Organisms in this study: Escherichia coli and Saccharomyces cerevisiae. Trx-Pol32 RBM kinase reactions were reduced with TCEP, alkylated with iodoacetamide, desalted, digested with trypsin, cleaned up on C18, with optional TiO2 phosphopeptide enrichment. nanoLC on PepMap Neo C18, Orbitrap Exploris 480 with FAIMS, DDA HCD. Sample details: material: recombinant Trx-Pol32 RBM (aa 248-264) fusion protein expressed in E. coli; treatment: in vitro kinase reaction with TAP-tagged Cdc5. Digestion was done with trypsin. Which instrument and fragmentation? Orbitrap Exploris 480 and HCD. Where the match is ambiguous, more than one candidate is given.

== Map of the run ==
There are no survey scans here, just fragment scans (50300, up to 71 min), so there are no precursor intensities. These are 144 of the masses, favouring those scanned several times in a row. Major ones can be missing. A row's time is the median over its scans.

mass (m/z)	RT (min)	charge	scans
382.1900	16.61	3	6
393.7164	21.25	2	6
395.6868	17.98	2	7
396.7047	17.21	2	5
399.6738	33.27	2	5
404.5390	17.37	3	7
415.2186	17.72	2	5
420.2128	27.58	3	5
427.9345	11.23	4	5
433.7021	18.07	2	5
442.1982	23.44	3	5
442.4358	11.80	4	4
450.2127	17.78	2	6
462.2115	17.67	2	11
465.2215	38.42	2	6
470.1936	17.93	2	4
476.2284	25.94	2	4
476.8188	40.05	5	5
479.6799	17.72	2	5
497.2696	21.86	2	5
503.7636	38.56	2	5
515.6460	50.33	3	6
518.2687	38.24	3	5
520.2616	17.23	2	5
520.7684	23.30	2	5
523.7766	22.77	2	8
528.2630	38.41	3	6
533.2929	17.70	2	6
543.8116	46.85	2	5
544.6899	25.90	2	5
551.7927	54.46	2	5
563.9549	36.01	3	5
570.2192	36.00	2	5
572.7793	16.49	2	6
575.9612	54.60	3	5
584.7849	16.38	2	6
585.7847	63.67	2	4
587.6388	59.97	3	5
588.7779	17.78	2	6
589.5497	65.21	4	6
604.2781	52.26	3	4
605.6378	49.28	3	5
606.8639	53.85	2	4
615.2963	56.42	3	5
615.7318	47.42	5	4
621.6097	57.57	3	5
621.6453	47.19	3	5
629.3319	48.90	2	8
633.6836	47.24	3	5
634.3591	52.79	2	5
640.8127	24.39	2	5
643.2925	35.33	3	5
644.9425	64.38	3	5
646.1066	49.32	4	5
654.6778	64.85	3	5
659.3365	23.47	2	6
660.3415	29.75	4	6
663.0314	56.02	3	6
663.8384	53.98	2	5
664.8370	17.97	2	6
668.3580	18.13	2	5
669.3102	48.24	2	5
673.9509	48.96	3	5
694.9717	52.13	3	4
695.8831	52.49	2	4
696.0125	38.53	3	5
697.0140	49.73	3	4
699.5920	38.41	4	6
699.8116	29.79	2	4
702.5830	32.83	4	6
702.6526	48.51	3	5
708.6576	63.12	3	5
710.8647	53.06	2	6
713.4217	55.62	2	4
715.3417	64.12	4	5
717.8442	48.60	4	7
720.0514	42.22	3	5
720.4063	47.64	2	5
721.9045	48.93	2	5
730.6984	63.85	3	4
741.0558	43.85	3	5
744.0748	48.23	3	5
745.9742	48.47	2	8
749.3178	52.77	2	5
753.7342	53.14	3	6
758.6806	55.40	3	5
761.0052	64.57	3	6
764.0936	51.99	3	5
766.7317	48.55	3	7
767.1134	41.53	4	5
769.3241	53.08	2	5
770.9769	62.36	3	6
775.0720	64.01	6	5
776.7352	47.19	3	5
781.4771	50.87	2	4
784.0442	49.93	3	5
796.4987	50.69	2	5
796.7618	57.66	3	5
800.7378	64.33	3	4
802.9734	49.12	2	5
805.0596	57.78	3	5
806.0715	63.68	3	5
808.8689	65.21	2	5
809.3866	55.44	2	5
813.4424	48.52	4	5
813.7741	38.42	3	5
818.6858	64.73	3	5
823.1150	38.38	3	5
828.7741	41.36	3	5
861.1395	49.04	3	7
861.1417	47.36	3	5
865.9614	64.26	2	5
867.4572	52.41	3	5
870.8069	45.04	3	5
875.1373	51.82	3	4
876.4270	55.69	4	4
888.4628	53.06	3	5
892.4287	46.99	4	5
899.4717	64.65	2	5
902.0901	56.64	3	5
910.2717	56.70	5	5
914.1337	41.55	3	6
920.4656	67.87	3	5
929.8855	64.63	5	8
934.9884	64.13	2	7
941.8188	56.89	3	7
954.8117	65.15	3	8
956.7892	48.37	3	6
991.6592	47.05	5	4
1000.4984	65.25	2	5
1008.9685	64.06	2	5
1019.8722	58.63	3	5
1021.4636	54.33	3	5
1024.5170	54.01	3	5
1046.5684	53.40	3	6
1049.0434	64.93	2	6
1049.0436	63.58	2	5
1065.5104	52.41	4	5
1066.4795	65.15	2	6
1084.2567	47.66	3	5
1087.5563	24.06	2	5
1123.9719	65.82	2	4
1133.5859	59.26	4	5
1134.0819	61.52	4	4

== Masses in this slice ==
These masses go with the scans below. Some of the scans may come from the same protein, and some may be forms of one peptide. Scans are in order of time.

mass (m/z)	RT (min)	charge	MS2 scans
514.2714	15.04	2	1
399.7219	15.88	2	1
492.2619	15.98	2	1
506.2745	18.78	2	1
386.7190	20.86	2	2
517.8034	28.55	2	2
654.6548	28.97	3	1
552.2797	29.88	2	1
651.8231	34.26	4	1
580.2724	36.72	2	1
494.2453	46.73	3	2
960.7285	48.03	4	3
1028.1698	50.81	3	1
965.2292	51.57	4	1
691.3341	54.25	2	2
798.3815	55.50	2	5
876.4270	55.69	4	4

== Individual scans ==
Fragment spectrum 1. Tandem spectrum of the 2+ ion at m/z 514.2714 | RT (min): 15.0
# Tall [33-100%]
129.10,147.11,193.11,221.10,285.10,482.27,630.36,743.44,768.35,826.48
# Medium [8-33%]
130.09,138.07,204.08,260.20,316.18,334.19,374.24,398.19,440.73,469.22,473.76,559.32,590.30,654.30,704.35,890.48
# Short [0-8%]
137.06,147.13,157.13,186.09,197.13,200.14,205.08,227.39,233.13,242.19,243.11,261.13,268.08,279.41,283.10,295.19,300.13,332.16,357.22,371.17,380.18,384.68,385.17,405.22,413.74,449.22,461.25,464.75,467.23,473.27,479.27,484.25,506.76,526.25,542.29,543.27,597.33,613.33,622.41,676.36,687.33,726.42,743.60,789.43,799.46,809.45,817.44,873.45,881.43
Peptide matches: {"HM(ox)LAGQNLK": "near certain"}
Labelled peaks: 129.10 (y1-H2O) | 130.09 (y1-NH3) | 147.11 (y1) | 186.09 (internal-GQ) | 221.10 (b2-CH4SO) | 233.13 (internal-M(ox)L-CO) | 242.19 (y2-H2O) | 243.11 (internal-QN) | 260.20 (y2) | 261.13 (internal-M(ox)L) | 285.10 (b2) | 300.13 (internal-GQN) | 332.16 (internal-M(ox)LA) | 334.19 (b3-CH4SO) | 357.22 (y3-NH3) | 371.17 (internal-AGQN) | 374.24 (y3) | 380.18 (b3-H2O) | 384.68 (b7^2) | 398.19 (b3) | 405.22 (b4-CH4SO) | 469.22 (b4) | 482.27 (precursor-CH4SO^2) | 526.25 (b5) | 542.29 (y5-NH3) | 559.32 (y5) | 590.30 (b6-CH4SO) | 613.33 (y6-NH3) | 630.36 (y6) | 654.30 (b6) | 704.35 (b7-CH4SO) | 726.42 (y7-NH3) | 743.44 (y7) | 768.35 (b7) | 826.48 (y8-CH4SO) | 873.45 (y8-NH3) | 881.43 (b8) | 890.48 (y8)

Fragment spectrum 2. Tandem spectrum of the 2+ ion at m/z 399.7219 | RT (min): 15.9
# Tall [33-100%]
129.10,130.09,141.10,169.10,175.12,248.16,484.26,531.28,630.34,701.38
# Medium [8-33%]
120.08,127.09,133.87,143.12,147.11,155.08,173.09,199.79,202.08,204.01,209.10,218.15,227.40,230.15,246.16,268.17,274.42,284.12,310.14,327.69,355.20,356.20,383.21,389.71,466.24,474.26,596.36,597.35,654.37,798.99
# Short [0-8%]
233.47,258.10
Peptide matches: {"PAVGPETK": "near certain"}
Labelled peaks: 127.09 (internal-GP-CO) | 129.10 (y1-H2O) | 130.09 (y1-NH3) | 141.10 (a2) | 147.11 (y1) | 155.08 (internal-GP) | 169.10 (b2) | 230.15 (y2-H2O) | 248.16 (y2) | 268.17 (b3) | 284.12 (internal-GPE) | 474.26 (y4) | 531.28 (y5) | 630.34 (y6) | 701.38 (y7)

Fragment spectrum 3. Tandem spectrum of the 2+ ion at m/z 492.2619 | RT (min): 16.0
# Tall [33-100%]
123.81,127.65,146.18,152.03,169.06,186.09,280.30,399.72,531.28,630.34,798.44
Peptide matches: {"GQPAVGPETK": "very likely"}
Labelled peaks: 169.06 (b2-NH3) | 186.09 (b2) | 399.72 (y8^2) | 630.34 (y6) | 798.44 (y8)

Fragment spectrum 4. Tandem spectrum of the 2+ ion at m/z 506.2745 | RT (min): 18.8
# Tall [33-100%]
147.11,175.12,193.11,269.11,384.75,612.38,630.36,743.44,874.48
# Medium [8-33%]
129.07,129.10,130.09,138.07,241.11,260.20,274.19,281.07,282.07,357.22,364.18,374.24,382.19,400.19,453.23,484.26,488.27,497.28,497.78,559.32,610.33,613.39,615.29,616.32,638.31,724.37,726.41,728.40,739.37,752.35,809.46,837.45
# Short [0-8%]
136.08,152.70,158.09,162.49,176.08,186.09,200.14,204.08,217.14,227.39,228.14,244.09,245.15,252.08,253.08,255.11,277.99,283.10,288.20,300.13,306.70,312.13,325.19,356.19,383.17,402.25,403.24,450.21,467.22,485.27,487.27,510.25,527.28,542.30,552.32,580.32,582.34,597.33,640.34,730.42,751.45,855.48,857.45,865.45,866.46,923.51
Against scan 1, the neutral mass is about 15.99 Da lighter. The peaks in common include that scan's y1, y2, y3, y5, y6 and y7. Moved by the same mass: that scan's b2 to 269.11, b3 to 382.19, b4 to 453.23, b5 to 510.25, b6 to 638.31.
Peptide matches: {"HMLAGQNLK": "near certain"}
Labelled peaks: 129.07 (internal-AG) | 129.10 (y1-H2O) | 130.09 (y1-NH3) | 147.11 (y1) | 158.09 (internal-GQ-CO) | 186.09 (internal-GQ) | 200.14 (internal-NL-CO) | 228.14 (internal-NL) | 241.11 (a2) | 260.20 (y2) | 269.11 (b2) | 300.13 (internal-GQN) | 357.22 (y3-NH3) | 364.18 (b3-H2O) | 374.24 (y3) | 382.19 (b3) | 453.23 (b4) | 485.27 (y4-NH3) | 510.25 (b5) | 542.30 (y5-NH3) | 559.32 (y5) | 630.36 (y6) | 638.31 (b6) | 726.41 (y7-NH3) | 743.44 (y7) | 752.35 (b7) | 857.45 (y8-NH3) | 874.48 (y8)

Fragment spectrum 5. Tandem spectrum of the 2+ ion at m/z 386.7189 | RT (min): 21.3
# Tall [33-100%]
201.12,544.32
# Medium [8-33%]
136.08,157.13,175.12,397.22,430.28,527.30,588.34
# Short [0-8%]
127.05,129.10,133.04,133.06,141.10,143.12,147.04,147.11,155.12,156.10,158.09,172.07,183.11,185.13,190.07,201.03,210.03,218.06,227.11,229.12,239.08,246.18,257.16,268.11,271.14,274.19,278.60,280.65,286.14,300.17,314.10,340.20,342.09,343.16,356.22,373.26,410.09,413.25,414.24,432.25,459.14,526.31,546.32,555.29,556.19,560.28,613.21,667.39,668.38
Peptide matches: {"DINGVVR": "near certain"}
Labelled peaks: 158.09 (y1-NH3) | 172.07 (internal-NG) | 175.12 (y1) | 201.12 (a2) | 229.12 (b2) | 257.16 (y2-NH3) | 271.14 (internal-NGV) | 274.19 (y2) | 343.16 (b3) | 373.26 (y3) | 413.25 (y4-NH3) | 430.28 (y4) | 527.30 (y5-NH3) | 544.32 (y5)

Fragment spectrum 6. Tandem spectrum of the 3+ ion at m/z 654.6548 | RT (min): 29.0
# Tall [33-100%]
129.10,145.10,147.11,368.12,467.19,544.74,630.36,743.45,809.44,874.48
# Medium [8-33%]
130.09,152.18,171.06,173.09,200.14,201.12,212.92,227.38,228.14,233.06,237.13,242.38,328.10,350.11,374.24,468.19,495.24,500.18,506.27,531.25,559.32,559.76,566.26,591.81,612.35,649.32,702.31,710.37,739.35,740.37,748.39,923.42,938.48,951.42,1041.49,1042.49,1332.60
Relative to scan 4, the neutral mass is about 950.41 Da heavier. Shared peaks include scan 4's y1, y3, y5, y6, y7 and y8. Shifted by that mass: that scan's b3 to 1332.60 (b12 here).
Peptide matches: {"DDHVVVDGNHMLAGQNLK": "near certain"}
Labelled peaks: 129.10 (y1-H2O) | 130.09 (y1-NH3) | 147.11 (y1) | 200.14 (internal-NL-CO) | 228.14 (internal-NL) | 237.13 (internal-HV) | 350.11 (b3-H2O) | 368.12 (b3) | 374.24 (y3) | 467.19 (b4) | 506.27 (y9^2) | 544.74 (b10^2) | 559.32 (y5) | 566.26 (b5) | 591.81 (y11^2) | 630.36 (y6) | 649.32 (y12^2) | 702.31 (b13^2) | 743.45 (y7) | 748.39 (y14^2) | 874.48 (y8) | 923.42 (a9) | 951.42 (b9) | 1332.60 (b12)

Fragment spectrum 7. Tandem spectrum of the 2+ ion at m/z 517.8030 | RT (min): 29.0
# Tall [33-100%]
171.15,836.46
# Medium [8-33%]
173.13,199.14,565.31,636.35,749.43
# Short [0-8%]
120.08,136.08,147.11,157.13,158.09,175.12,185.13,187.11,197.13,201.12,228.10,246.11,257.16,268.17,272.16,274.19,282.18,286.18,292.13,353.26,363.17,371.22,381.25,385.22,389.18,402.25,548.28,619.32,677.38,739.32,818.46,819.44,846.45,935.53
Peptide matches: {"VVSLAYQVR": "near certain"}
Labelled peaks: 136.08 (imm Y) | 157.13 (internal-LA-CO) | 158.09 (y1-NH3) | 171.15 (a2) | 173.13 (internal-SL-CO) | 175.12 (y1) | 185.13 (internal-LA) | 187.11 (internal-VS) | 199.14 (b2) | 201.12 (internal-SL) | 257.16 (y2-NH3) | 268.17 (b3-H2O) | 272.16 (internal-SLA) | 274.19 (y2) | 286.18 (b3) | 292.13 (internal-YQ) | 363.17 (internal-AYQ) | 381.25 (b4-H2O) | 385.22 (y3-NH3) | 402.25 (y3) | 548.28 (y4-NH3) | 565.31 (y4) | 619.32 (y5-NH3) | 636.35 (y5) | 749.43 (y6) | 818.46 (y7-H2O) | 819.44 (y7-NH3) | 836.46 (y7) | 935.53 (y8)

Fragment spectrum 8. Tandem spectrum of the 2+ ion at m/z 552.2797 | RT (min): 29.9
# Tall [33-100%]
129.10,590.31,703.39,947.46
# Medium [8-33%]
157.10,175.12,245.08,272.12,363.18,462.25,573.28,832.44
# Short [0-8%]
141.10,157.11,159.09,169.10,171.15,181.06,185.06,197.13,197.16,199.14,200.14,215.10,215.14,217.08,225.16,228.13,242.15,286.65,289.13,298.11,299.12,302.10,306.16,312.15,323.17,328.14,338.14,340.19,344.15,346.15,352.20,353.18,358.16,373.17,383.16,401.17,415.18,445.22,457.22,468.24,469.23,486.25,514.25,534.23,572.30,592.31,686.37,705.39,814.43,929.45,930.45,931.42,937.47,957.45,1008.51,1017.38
Peptide matches: {"GVDELQVGMR": "near certain"}
Labelled peaks: 129.10 (a2) | 157.10 (b2) | 175.12 (y1) | 200.14 (internal-QV-CO) | 215.10 (internal-VD) | 217.08 (internal-DE-CO) | 228.13 (internal-QV) | 242.15 (internal-LQ) | 245.08 (internal-DE) | 272.12 (b3) | 289.13 (y2-NH3) | 306.16 (y2) | 344.15 (internal-VDE) | 346.15 (y3-NH3) | 352.20 (y6^2) | 358.16 (internal-DEL) | 363.18 (y3) | 383.16 (b4-H2O) | 401.17 (b4) | 445.22 (y4-NH3) | 462.25 (y4) | 514.25 (b5) | 573.28 (y5-NH3) | 590.31 (y5) | 686.37 (y6-NH3) | 703.39 (y6) | 814.43 (y7-H2O) | 832.44 (y7) | 929.45 (b9) | 947.46 (y8)

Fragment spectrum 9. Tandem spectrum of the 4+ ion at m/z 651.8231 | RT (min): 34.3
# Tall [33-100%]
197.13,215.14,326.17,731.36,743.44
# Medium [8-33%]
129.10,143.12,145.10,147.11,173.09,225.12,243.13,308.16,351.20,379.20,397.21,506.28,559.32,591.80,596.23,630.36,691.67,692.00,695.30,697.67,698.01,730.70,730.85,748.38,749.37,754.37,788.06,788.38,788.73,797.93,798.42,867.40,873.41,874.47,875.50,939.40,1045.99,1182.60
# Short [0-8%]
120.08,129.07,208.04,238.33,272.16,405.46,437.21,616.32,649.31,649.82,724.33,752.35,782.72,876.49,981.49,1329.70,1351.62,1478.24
Relative to scan 6, this peptide measures about 642.32 Da heavier. The peaks in common include that scan's y1, y5, y6, y7, y8, y9^2, y11^2 and y14^2.
Peptide matches: {"EITAVEDDHVVVDGNHMLAGQNLK": "near certain"}
Labelled peaks: 129.07 (internal-AG) | 129.10 (y1-H2O) | 145.10 (internal-TA-CO) | 147.11 (y1) | 173.09 (internal-TA) | 215.14 (a2) | 225.12 (b2-H2O) | 243.13 (b2) | 272.16 (internal-TAV) | 326.17 (b3-H2O) | 397.21 (b4-H2O) | 506.28 (y9^2) | 559.32 (y5) | 591.80 (y11^2) | 616.32 (y17^3) | 630.36 (y6) | 697.67 (y19^3) | 698.01 (y19^3+i) | 730.70 (y20^3) | 731.36 (b14-H2O^2) | 743.44 (y7) | 748.38 (y14^2) | 754.37 (y21^3) | 788.06 (y22^3) | 788.38 (b15-H2O^2) | 797.93 (y15^2) | 874.47 (y8) | 981.49 (y18^2) | 1045.99 (y19^2) | 1182.60 (y11)

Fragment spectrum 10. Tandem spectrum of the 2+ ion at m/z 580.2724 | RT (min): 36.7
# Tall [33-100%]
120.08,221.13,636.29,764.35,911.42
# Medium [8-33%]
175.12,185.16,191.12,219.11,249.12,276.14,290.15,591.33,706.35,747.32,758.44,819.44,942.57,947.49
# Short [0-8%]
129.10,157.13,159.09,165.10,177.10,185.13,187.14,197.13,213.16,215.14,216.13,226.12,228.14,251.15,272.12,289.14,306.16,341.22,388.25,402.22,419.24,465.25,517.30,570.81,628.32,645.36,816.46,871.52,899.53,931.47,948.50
Peptide matches: {"TFFQGC(cam)LMR": "near certain"}
Labelled peaks: 120.08 (imm F) | 175.12 (y1) | 221.13 (a2) | 249.12 (b2) | 276.14 (internal-FQ) | 289.14 (y2-NH3) | 306.16 (y2) | 402.22 (y3-NH3) | 419.24 (y3) | 636.29 (y5) | 747.32 (y6-NH3) | 764.35 (y6) | 911.42 (y7)

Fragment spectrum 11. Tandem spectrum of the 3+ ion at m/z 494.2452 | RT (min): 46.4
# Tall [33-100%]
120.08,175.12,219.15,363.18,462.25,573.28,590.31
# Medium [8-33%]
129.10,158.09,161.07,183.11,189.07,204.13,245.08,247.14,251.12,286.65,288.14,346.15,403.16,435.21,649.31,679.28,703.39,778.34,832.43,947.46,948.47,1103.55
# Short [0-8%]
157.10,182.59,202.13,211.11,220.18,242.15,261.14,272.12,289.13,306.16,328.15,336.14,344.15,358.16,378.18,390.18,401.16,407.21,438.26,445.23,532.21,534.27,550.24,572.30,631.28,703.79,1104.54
Against scan 8, this peptide measures about 377.17 Da heavier. The peaks in common include that scan's y1, y2, y3, y4, y5, y6, y7 and y8. Moved by the same mass: that scan's b2 to 534.27 (b5 here), b3 to 649.31 (b6 here), b4 to 778.34 (b7 here).
Peptide matches: {"VFMGVDELQVGMR": "very likely"}
Labelled peaks: 120.08 (imm F) | 129.10 (internal-GV-CO) | 157.10 (internal-GV) | 158.09 (y1-NH3) | 161.07 (internal-MG-CO) | 175.12 (y1) | 189.07 (internal-MG) | 219.15 (a2) | 242.15 (internal-LQ) | 245.08 (internal-DE) | 247.14 (b2) | 272.12 (internal-GVD) | 288.14 (internal-MGV) | 289.13 (y2-NH3) | 306.16 (y2) | 344.15 (internal-VDE) | 346.15 (y3-NH3) | 358.16 (internal-DEL) | 363.18 (y3) | 378.18 (b3) | 403.16 (internal-MGVD) | 407.21 (a4) | 435.21 (b4) | 445.23 (y4-NH3) | 462.25 (y4) | 534.27 (b5) | 573.28 (y5-NH3) | 590.31 (y5) | 649.31 (b6) | 703.39 (y6) | 778.34 (b7) | 832.43 (y7) | 947.46 (y8) | 1103.55 (y10)

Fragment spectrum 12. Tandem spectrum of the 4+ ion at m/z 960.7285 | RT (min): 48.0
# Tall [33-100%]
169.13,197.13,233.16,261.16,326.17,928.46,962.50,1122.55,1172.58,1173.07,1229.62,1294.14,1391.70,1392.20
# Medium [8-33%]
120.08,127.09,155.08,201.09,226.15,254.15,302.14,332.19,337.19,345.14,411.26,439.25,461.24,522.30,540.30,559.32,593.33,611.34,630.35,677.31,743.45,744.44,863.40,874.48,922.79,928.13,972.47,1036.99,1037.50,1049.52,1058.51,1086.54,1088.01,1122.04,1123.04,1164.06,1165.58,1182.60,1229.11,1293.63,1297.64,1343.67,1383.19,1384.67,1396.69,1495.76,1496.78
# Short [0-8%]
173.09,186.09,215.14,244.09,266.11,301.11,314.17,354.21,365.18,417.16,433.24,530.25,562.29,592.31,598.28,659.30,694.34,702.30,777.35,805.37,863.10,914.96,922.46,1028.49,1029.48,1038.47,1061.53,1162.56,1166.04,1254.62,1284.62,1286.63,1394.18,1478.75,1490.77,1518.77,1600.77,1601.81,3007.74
Compared with scan 9, the neutral mass is about 1235.62 Da heavier. Shared peaks include scan 9's y5, y6, y7, y8 and y11.
Peptide matches: {"FLAETDQGPVPVEITAVEDD(-h2o)HVVVDGNHMLAGQNLK": "likely", "FLAETDQGPVPVEITAVED(-h2o)DHVVVDGNHMLAGQNLK": "long shot"}
Labelled peaks for the first candidate: 120.08 (imm F) | 233.16 (a2) | 254.15 (internal-GPV) | 261.16 (b2) | 301.11 (internal-DQG) | 302.14 (internal-AET) | 314.17 (internal-LAE) | 326.17 (internal-PVE) | 332.19 (b3) | 345.14 (internal-TDQ) | 417.16 (internal-AETD) | 433.24 (a4) | 439.25 (internal-PVEI) | 461.24 (b4) | 540.30 (internal-PVEIT) | 559.32 (y5) | 562.29 (b5) | 611.34 (internal-PVEITA) | 630.35 (y6) | 659.30 (b6-H2O) | 677.31 (b6) | 743.45 (y7) | 805.37 (b7) | 874.48 (y8) | 914.96 (y17^2) | 928.13 (y26^3) | 928.46 (y26^3+i) | 972.47 (y18^2) | 1028.49 (y19-NH3^2) | 1036.99 (y19^2) | 1037.50 (y19^2+i) | 1058.51 (b10) | 1086.54 (y20^2) | 1122.04 (y21^2) | 1122.55 (y21^2+i) | 1164.06 (b22-H2O^2) | 1165.58 (y11-NH3) | 1172.58 (y22^2) | 1173.07 (b22^2) | 1182.60 (y11) | 1229.11 (y23^2) | 1229.62 (y23^2+i) | 1254.62 (b12) | 1284.62 (y24-H2O^2) | 1293.63 (y24^2) | 1294.14 (y24^2+i) | 1297.64 (y12) | 1383.19 (y26-NH3^2) | 1391.70 (y26^2) | 1392.20 (y26^2+i) | 1396.69 (y13) | 1478.75 (b14-H2O) | 1495.76 (y14) | 1496.78 (b14)

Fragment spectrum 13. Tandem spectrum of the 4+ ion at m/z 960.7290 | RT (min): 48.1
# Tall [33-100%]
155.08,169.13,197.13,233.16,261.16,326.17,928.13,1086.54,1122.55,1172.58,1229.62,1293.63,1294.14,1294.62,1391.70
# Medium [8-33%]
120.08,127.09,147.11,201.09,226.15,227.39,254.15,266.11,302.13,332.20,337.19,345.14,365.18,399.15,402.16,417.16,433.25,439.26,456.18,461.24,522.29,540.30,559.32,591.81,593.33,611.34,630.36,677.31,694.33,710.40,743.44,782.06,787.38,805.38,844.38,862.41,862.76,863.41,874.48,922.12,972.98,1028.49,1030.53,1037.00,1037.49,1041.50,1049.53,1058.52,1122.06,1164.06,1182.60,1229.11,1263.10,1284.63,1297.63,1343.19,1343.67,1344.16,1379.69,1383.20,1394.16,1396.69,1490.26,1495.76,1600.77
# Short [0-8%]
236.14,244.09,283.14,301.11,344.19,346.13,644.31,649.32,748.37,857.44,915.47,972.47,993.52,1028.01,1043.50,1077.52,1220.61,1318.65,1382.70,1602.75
Peptide matches: {"FLAETDQGPVPVEITAVED(-h2o)DHVVVDGNHMLAGQNLK": "toss-up", "FLAETDQGPVPVEITAVEDD(-h2o)HVVVDGNHMLAGQNLK": "toss-up"}
Labelled peaks for the first candidate: 120.08 (imm F) | 127.09 (internal-GP-CO) | 147.11 (y1) | 155.08 (internal-GP) | 169.13 (internal-PV-CO) | 197.13 (internal-PV) | 201.09 (internal-AE) | 233.16 (a2) | 244.09 (internal-DQ) | 254.15 (internal-GPV) | 261.16 (b2) | 283.14 (internal-QGP) | 301.11 (internal-DQG) | 302.13 (internal-AET) | 326.17 (internal-PVE) | 332.20 (b3) | 345.14 (internal-TDQ) | 402.16 (internal-TDQG) | 417.16 (internal-AETD) | 433.25 (a4) | 439.26 (internal-PVEI) | 461.24 (b4) | 522.29 (internal-PVPVE) | 540.30 (internal-PVEIT) | 559.32 (y5) | 591.81 (y11^2) | 611.34 (internal-PVEITA) | 630.36 (y6) | 649.32 (y12^2) | 677.31 (b6) | 743.44 (y7) | 748.37 (y21^3) | 782.06 (y22^3) | 805.38 (b7) | 844.38 (b8-H2O) | 857.44 (y8-NH3) | 862.76 (y24^3) | 874.48 (y8) | 928.13 (y26^3) | 972.47 (y18^2) | 993.52 (y28^3) | 1028.01 (y19-H2O^2) | 1028.49 (y19-NH3^2) | 1030.53 (a10) | 1037.00 (y19^2) | 1041.50 (b10-NH3) | 1058.52 (b10) | 1077.52 (y20-H2O^2) | 1086.54 (y20^2) | 1122.06 (y21^2) | 1164.06 (b22-H2O^2) | 1172.58 (y22^2) | 1182.60 (y11) | 1220.61 (y23-NH3^2) | 1229.11 (y23^2) | 1229.62 (y23^2+i) | 1284.63 (y24-H2O^2) | 1293.63 (y24^2) | 1294.14 (y24^2+i) | 1297.63 (y12) | 1343.19 (y25^2) | 1379.69 (y13-NH3) | 1382.70 (y26-H2O^2) | 1383.20 (y26-NH3^2) | 1391.70 (y26^2) | 1396.69 (y13) | 1495.76 (y14)

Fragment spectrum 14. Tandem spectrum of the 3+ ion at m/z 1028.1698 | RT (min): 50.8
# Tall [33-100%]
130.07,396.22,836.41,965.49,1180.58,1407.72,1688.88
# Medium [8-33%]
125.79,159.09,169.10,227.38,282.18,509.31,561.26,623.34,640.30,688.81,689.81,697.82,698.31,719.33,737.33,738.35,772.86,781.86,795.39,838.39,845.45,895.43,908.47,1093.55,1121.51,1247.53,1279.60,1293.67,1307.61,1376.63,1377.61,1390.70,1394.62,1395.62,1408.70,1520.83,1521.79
Peptide matches: {"FDHHSIVGNNWSPALNISQGLGDDFTLK": "near certain"}
Labelled peaks: 159.09 (imm W) | 169.10 (internal-PA) | 282.18 (internal-PAL) | 396.22 (internal-PALN) | 561.26 (b10^2) | 623.34 (y5) | 688.81 (b12-H2O^2) | 697.82 (b12^2) | 719.33 (b6-H2O) | 737.33 (b6) | 781.86 (b14^2) | 795.39 (y7) | 836.41 (b7) | 895.43 (b16^2) | 908.47 (y8) | 965.49 (y9) | 1093.55 (y10) | 1121.51 (b10) | 1180.58 (y11) | 1293.67 (y12) | 1377.61 (b12-NH3) | 1394.62 (b12) | 1395.62 (b12+i) | 1407.72 (y13) | 1688.88 (y16)

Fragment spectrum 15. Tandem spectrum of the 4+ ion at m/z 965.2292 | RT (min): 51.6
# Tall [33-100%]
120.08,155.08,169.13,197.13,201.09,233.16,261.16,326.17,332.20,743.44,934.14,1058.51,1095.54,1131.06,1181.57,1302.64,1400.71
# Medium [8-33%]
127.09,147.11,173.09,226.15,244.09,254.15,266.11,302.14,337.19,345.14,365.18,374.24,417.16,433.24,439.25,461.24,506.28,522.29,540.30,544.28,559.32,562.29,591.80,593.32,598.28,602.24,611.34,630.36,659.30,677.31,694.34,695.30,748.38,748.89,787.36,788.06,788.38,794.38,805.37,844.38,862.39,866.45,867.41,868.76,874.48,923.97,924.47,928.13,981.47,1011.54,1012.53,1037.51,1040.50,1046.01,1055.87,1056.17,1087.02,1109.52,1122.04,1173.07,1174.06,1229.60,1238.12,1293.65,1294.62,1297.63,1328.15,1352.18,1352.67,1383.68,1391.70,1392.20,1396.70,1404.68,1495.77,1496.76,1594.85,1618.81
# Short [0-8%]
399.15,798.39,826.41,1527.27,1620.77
Against scan 9, this peptide measures about 1253.62 Da heavier. The peaks in common include that scan's y7, y8, y9^2, y11^2, y14^2, y18^2, y19^2 and y22^3. Shifted by that mass: scan 9's b2 to 1496.76 (b14 here).
Peptide matches: {"FLAETDQGPVPVEITAVEDDHVVVDGNHMLAGQNLK": "near certain"}
Labelled peaks: 120.08 (imm F) | 127.09 (internal-GP-CO) | 147.11 (y1) | 155.08 (internal-GP) | 169.13 (internal-PV-CO) | 173.09 (internal-TA) | 197.13 (internal-PV) | 201.09 (internal-AE) | 233.16 (a2) | 244.09 (internal-DQ) | 254.15 (internal-GPV) | 261.16 (b2) | 302.14 (internal-AET) | 326.17 (internal-PVE) | 332.20 (b3) | 345.14 (internal-TDQ) | 374.24 (y3) | 417.16 (internal-AETD) | 433.24 (a4) | 439.25 (internal-PVEI) | 461.24 (b4) | 506.28 (y9^2) | 522.29 (internal-PVPVE) | 540.30 (internal-PVEIT) | 544.28 (b5-H2O) | 559.32 (y5) | 562.29 (b5) | 591.80 (y11^2) | 611.34 (internal-PVEITA) | 630.36 (y6) | 659.30 (b6-H2O) | 677.31 (b6) | 743.44 (y7) | 748.38 (y14^2) | 748.89 (y14^2+i) | 787.36 (b7-H2O) | 788.06 (y22^3) | 805.37 (b7) | 844.38 (b8-H2O) | 862.39 (b8) | 866.45 (y16^2) | 868.76 (y24^3) | 874.48 (y8) | 923.97 (y17^2) | 924.47 (y17^2+i) | 934.14 (y26^3) | 981.47 (y18^2) | 1011.54 (y9) | 1040.50 (b10-H2O) | 1046.01 (y19^2) | 1058.51 (b10) | 1087.02 (y20-NH3^2) | 1095.54 (y20^2) | 1122.04 (y21-H2O^2) | 1131.06 (y21^2) | 1173.07 (b22-H2O^2) | 1181.57 (y22^2) | 1229.60 (y23-NH3^2) | 1238.12 (y23^2) | 1293.65 (y24-H2O^2) | 1297.63 (y12) | 1302.64 (y24^2) | 1352.18 (y25^2) | 1352.67 (y25^2+i) | 1383.68 (b13) | 1391.70 (y26-H2O^2) | 1392.20 (y26-NH3^2) | 1396.70 (y13) | 1400.71 (y26^2) | 1495.77 (y14) | 1496.76 (b14) | 1527.27 (y29^2) | 1594.85 (y15)

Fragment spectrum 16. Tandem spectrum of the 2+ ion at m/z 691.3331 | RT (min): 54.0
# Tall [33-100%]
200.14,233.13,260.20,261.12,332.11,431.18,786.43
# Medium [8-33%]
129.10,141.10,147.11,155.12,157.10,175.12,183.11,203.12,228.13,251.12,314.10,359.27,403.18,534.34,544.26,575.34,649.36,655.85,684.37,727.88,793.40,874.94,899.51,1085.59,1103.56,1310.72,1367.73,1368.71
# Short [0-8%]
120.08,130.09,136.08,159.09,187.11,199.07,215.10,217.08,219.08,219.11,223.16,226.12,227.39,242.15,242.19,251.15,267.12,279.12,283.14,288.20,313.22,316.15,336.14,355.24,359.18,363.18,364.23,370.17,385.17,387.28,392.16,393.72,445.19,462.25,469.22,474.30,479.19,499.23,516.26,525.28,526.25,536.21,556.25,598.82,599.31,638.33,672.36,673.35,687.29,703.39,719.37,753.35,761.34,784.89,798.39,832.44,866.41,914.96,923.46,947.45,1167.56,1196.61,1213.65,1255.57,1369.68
Relative to scan 11, the neutral mass is about 99.06 Da lighter. Recurring here: that scan's y1, y3, y4, y6, y7, y8 and y10. Moved by the same mass: that scan's b3 to 279.12 (b2 here), b4 to 336.14 (b3 here).
Peptide matches: {"FMGVDELQVGMR": "likely"}
Labelled peaks: 120.08 (imm F) | 175.12 (y1) | 251.12 (a2) | 279.12 (b2) | 336.14 (b3) | 363.18 (y3) | 462.25 (y4) | 703.39 (y6) | 832.44 (y7) | 947.45 (y8) | 1103.56 (y10)

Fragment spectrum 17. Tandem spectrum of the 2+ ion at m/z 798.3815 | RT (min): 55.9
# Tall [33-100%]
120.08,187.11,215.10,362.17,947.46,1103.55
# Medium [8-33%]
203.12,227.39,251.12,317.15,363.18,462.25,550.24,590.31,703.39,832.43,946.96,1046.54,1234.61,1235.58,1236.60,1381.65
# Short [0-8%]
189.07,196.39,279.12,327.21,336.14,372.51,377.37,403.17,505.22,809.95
Compared with scan 11, this peptide measures about 115.03 Da heavier. The peaks in common include scan 11's y3, y4, y5, y6, y7, y8 and y10. Moved by the same mass: that scan's b2 to 362.17 (b3 here), b4 to 550.24 (b5 here).
Peptide matches: {"DVFMGVDELQVGMR": "near certain"}
Labelled peaks: 120.08 (imm F) | 187.11 (a2) | 189.07 (internal-MG) | 215.10 (b2) | 251.12 (internal-FM-CO) | 279.12 (internal-FM) | 336.14 (internal-FMG) | 362.17 (b3) | 363.18 (y3) | 403.17 (internal-MGVD) | 462.25 (y4) | 550.24 (b5) | 590.31 (y5) | 703.39 (y6) | 832.43 (y7) | 947.46 (y8) | 1046.54 (y9) | 1103.55 (y10) | 1234.61 (y11) | 1381.65 (y12)

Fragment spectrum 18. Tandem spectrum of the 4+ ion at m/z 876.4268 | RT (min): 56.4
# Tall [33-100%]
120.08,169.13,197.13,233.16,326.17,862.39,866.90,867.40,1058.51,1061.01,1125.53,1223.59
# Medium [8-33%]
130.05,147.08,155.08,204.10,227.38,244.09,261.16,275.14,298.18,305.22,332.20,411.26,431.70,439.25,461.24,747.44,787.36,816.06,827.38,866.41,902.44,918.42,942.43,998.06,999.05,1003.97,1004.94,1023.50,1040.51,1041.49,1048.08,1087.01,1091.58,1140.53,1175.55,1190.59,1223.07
Relative to scan 15, this peptide measures about 355.21 Da lighter. Recurring here: scan 15's b2, b3, b4, b8 and b10. Shifted by that mass, divided by the ion's charge: scan 15's y12 to 942.43 (y9 here), y13 to 1041.49 (y10 here), y22^2 to 1003.97 (y19^2 here).
Peptide matches: {"FLAETDQGPVPVEITAVEDDHVVVDGNHMLAGQ": "very likely"}
Labelled peaks: 120.08 (imm F) | 130.05 (y1-NH3) | 147.08 (y1) | 204.10 (y2) | 233.16 (a2) | 261.16 (b2) | 275.14 (y3) | 326.17 (internal-PVE) | 332.20 (b3) | 439.25 (internal-PVEI) | 461.24 (b4) | 787.36 (b7-H2O) | 827.38 (y8) | 862.39 (b8) | 942.43 (y9) | 1003.97 (y19^2) | 1040.51 (b10-H2O) | 1041.49 (y10) | 1058.51 (b10) | 1140.53 (y11) | 1223.07 (y23^2)

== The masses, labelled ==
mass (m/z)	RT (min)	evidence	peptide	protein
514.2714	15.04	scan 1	HM(ox)LAGQNLK	slyD
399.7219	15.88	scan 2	PAVGPETK	fepA
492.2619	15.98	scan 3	GQPAVGPETK	fepA
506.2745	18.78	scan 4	HMLAGQNLK	slyD
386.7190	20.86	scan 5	DINGVVR	fepA
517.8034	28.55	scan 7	VVSLAYQVR	slyD
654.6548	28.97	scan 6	DDHVVVDGNHMLAGQNLK	slyD
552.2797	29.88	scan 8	GVDELQVGMR	slyD
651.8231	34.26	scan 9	EITAVEDDHVVVDGNHMLAGQNLK	slyD
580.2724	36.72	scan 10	TFFQGC(cam)LMR	pflA
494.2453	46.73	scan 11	VFMGVDELQVGMR	slyD
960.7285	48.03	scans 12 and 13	FLAETDQGPVPVEITAVEDD(-h2o)HVVVDGNHMLAGQNLK (site uncertain)	slyD
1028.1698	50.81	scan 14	FDHHSIVGNNWSPALNISQGLGDDFTLK	fepA
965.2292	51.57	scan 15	FLAETDQGPVPVEITAVEDDHVVVDGNHMLAGQNLK	slyD
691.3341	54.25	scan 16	FMGVDELQVGMR (uncertain)	slyD, if the peptide is right
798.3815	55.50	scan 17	DVFMGVDELQVGMR	slyD
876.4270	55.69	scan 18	FLAETDQGPVPVEITAVEDDHVVVDGNHMLAGQ	slyD

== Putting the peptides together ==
- Scans 1, 4, 6, 7, 8, 9, 11, 12, 15, 17 and 18: 9 peptides of FKBP-type peptidyl-prolyl cis-trans isomerase SlyD (slyD, P0A9L1). These scans cover residues 8-16 and 82-131 of its 196 residues. Scans 13 and 16 may belong here too.
- Scans 2, 3, 5 and 14: 4 peptides of Ferrienterobactin receptor (fepA, P05825). These scans cover residues 254-260, 454-481 and 662-671 of its 746 residues.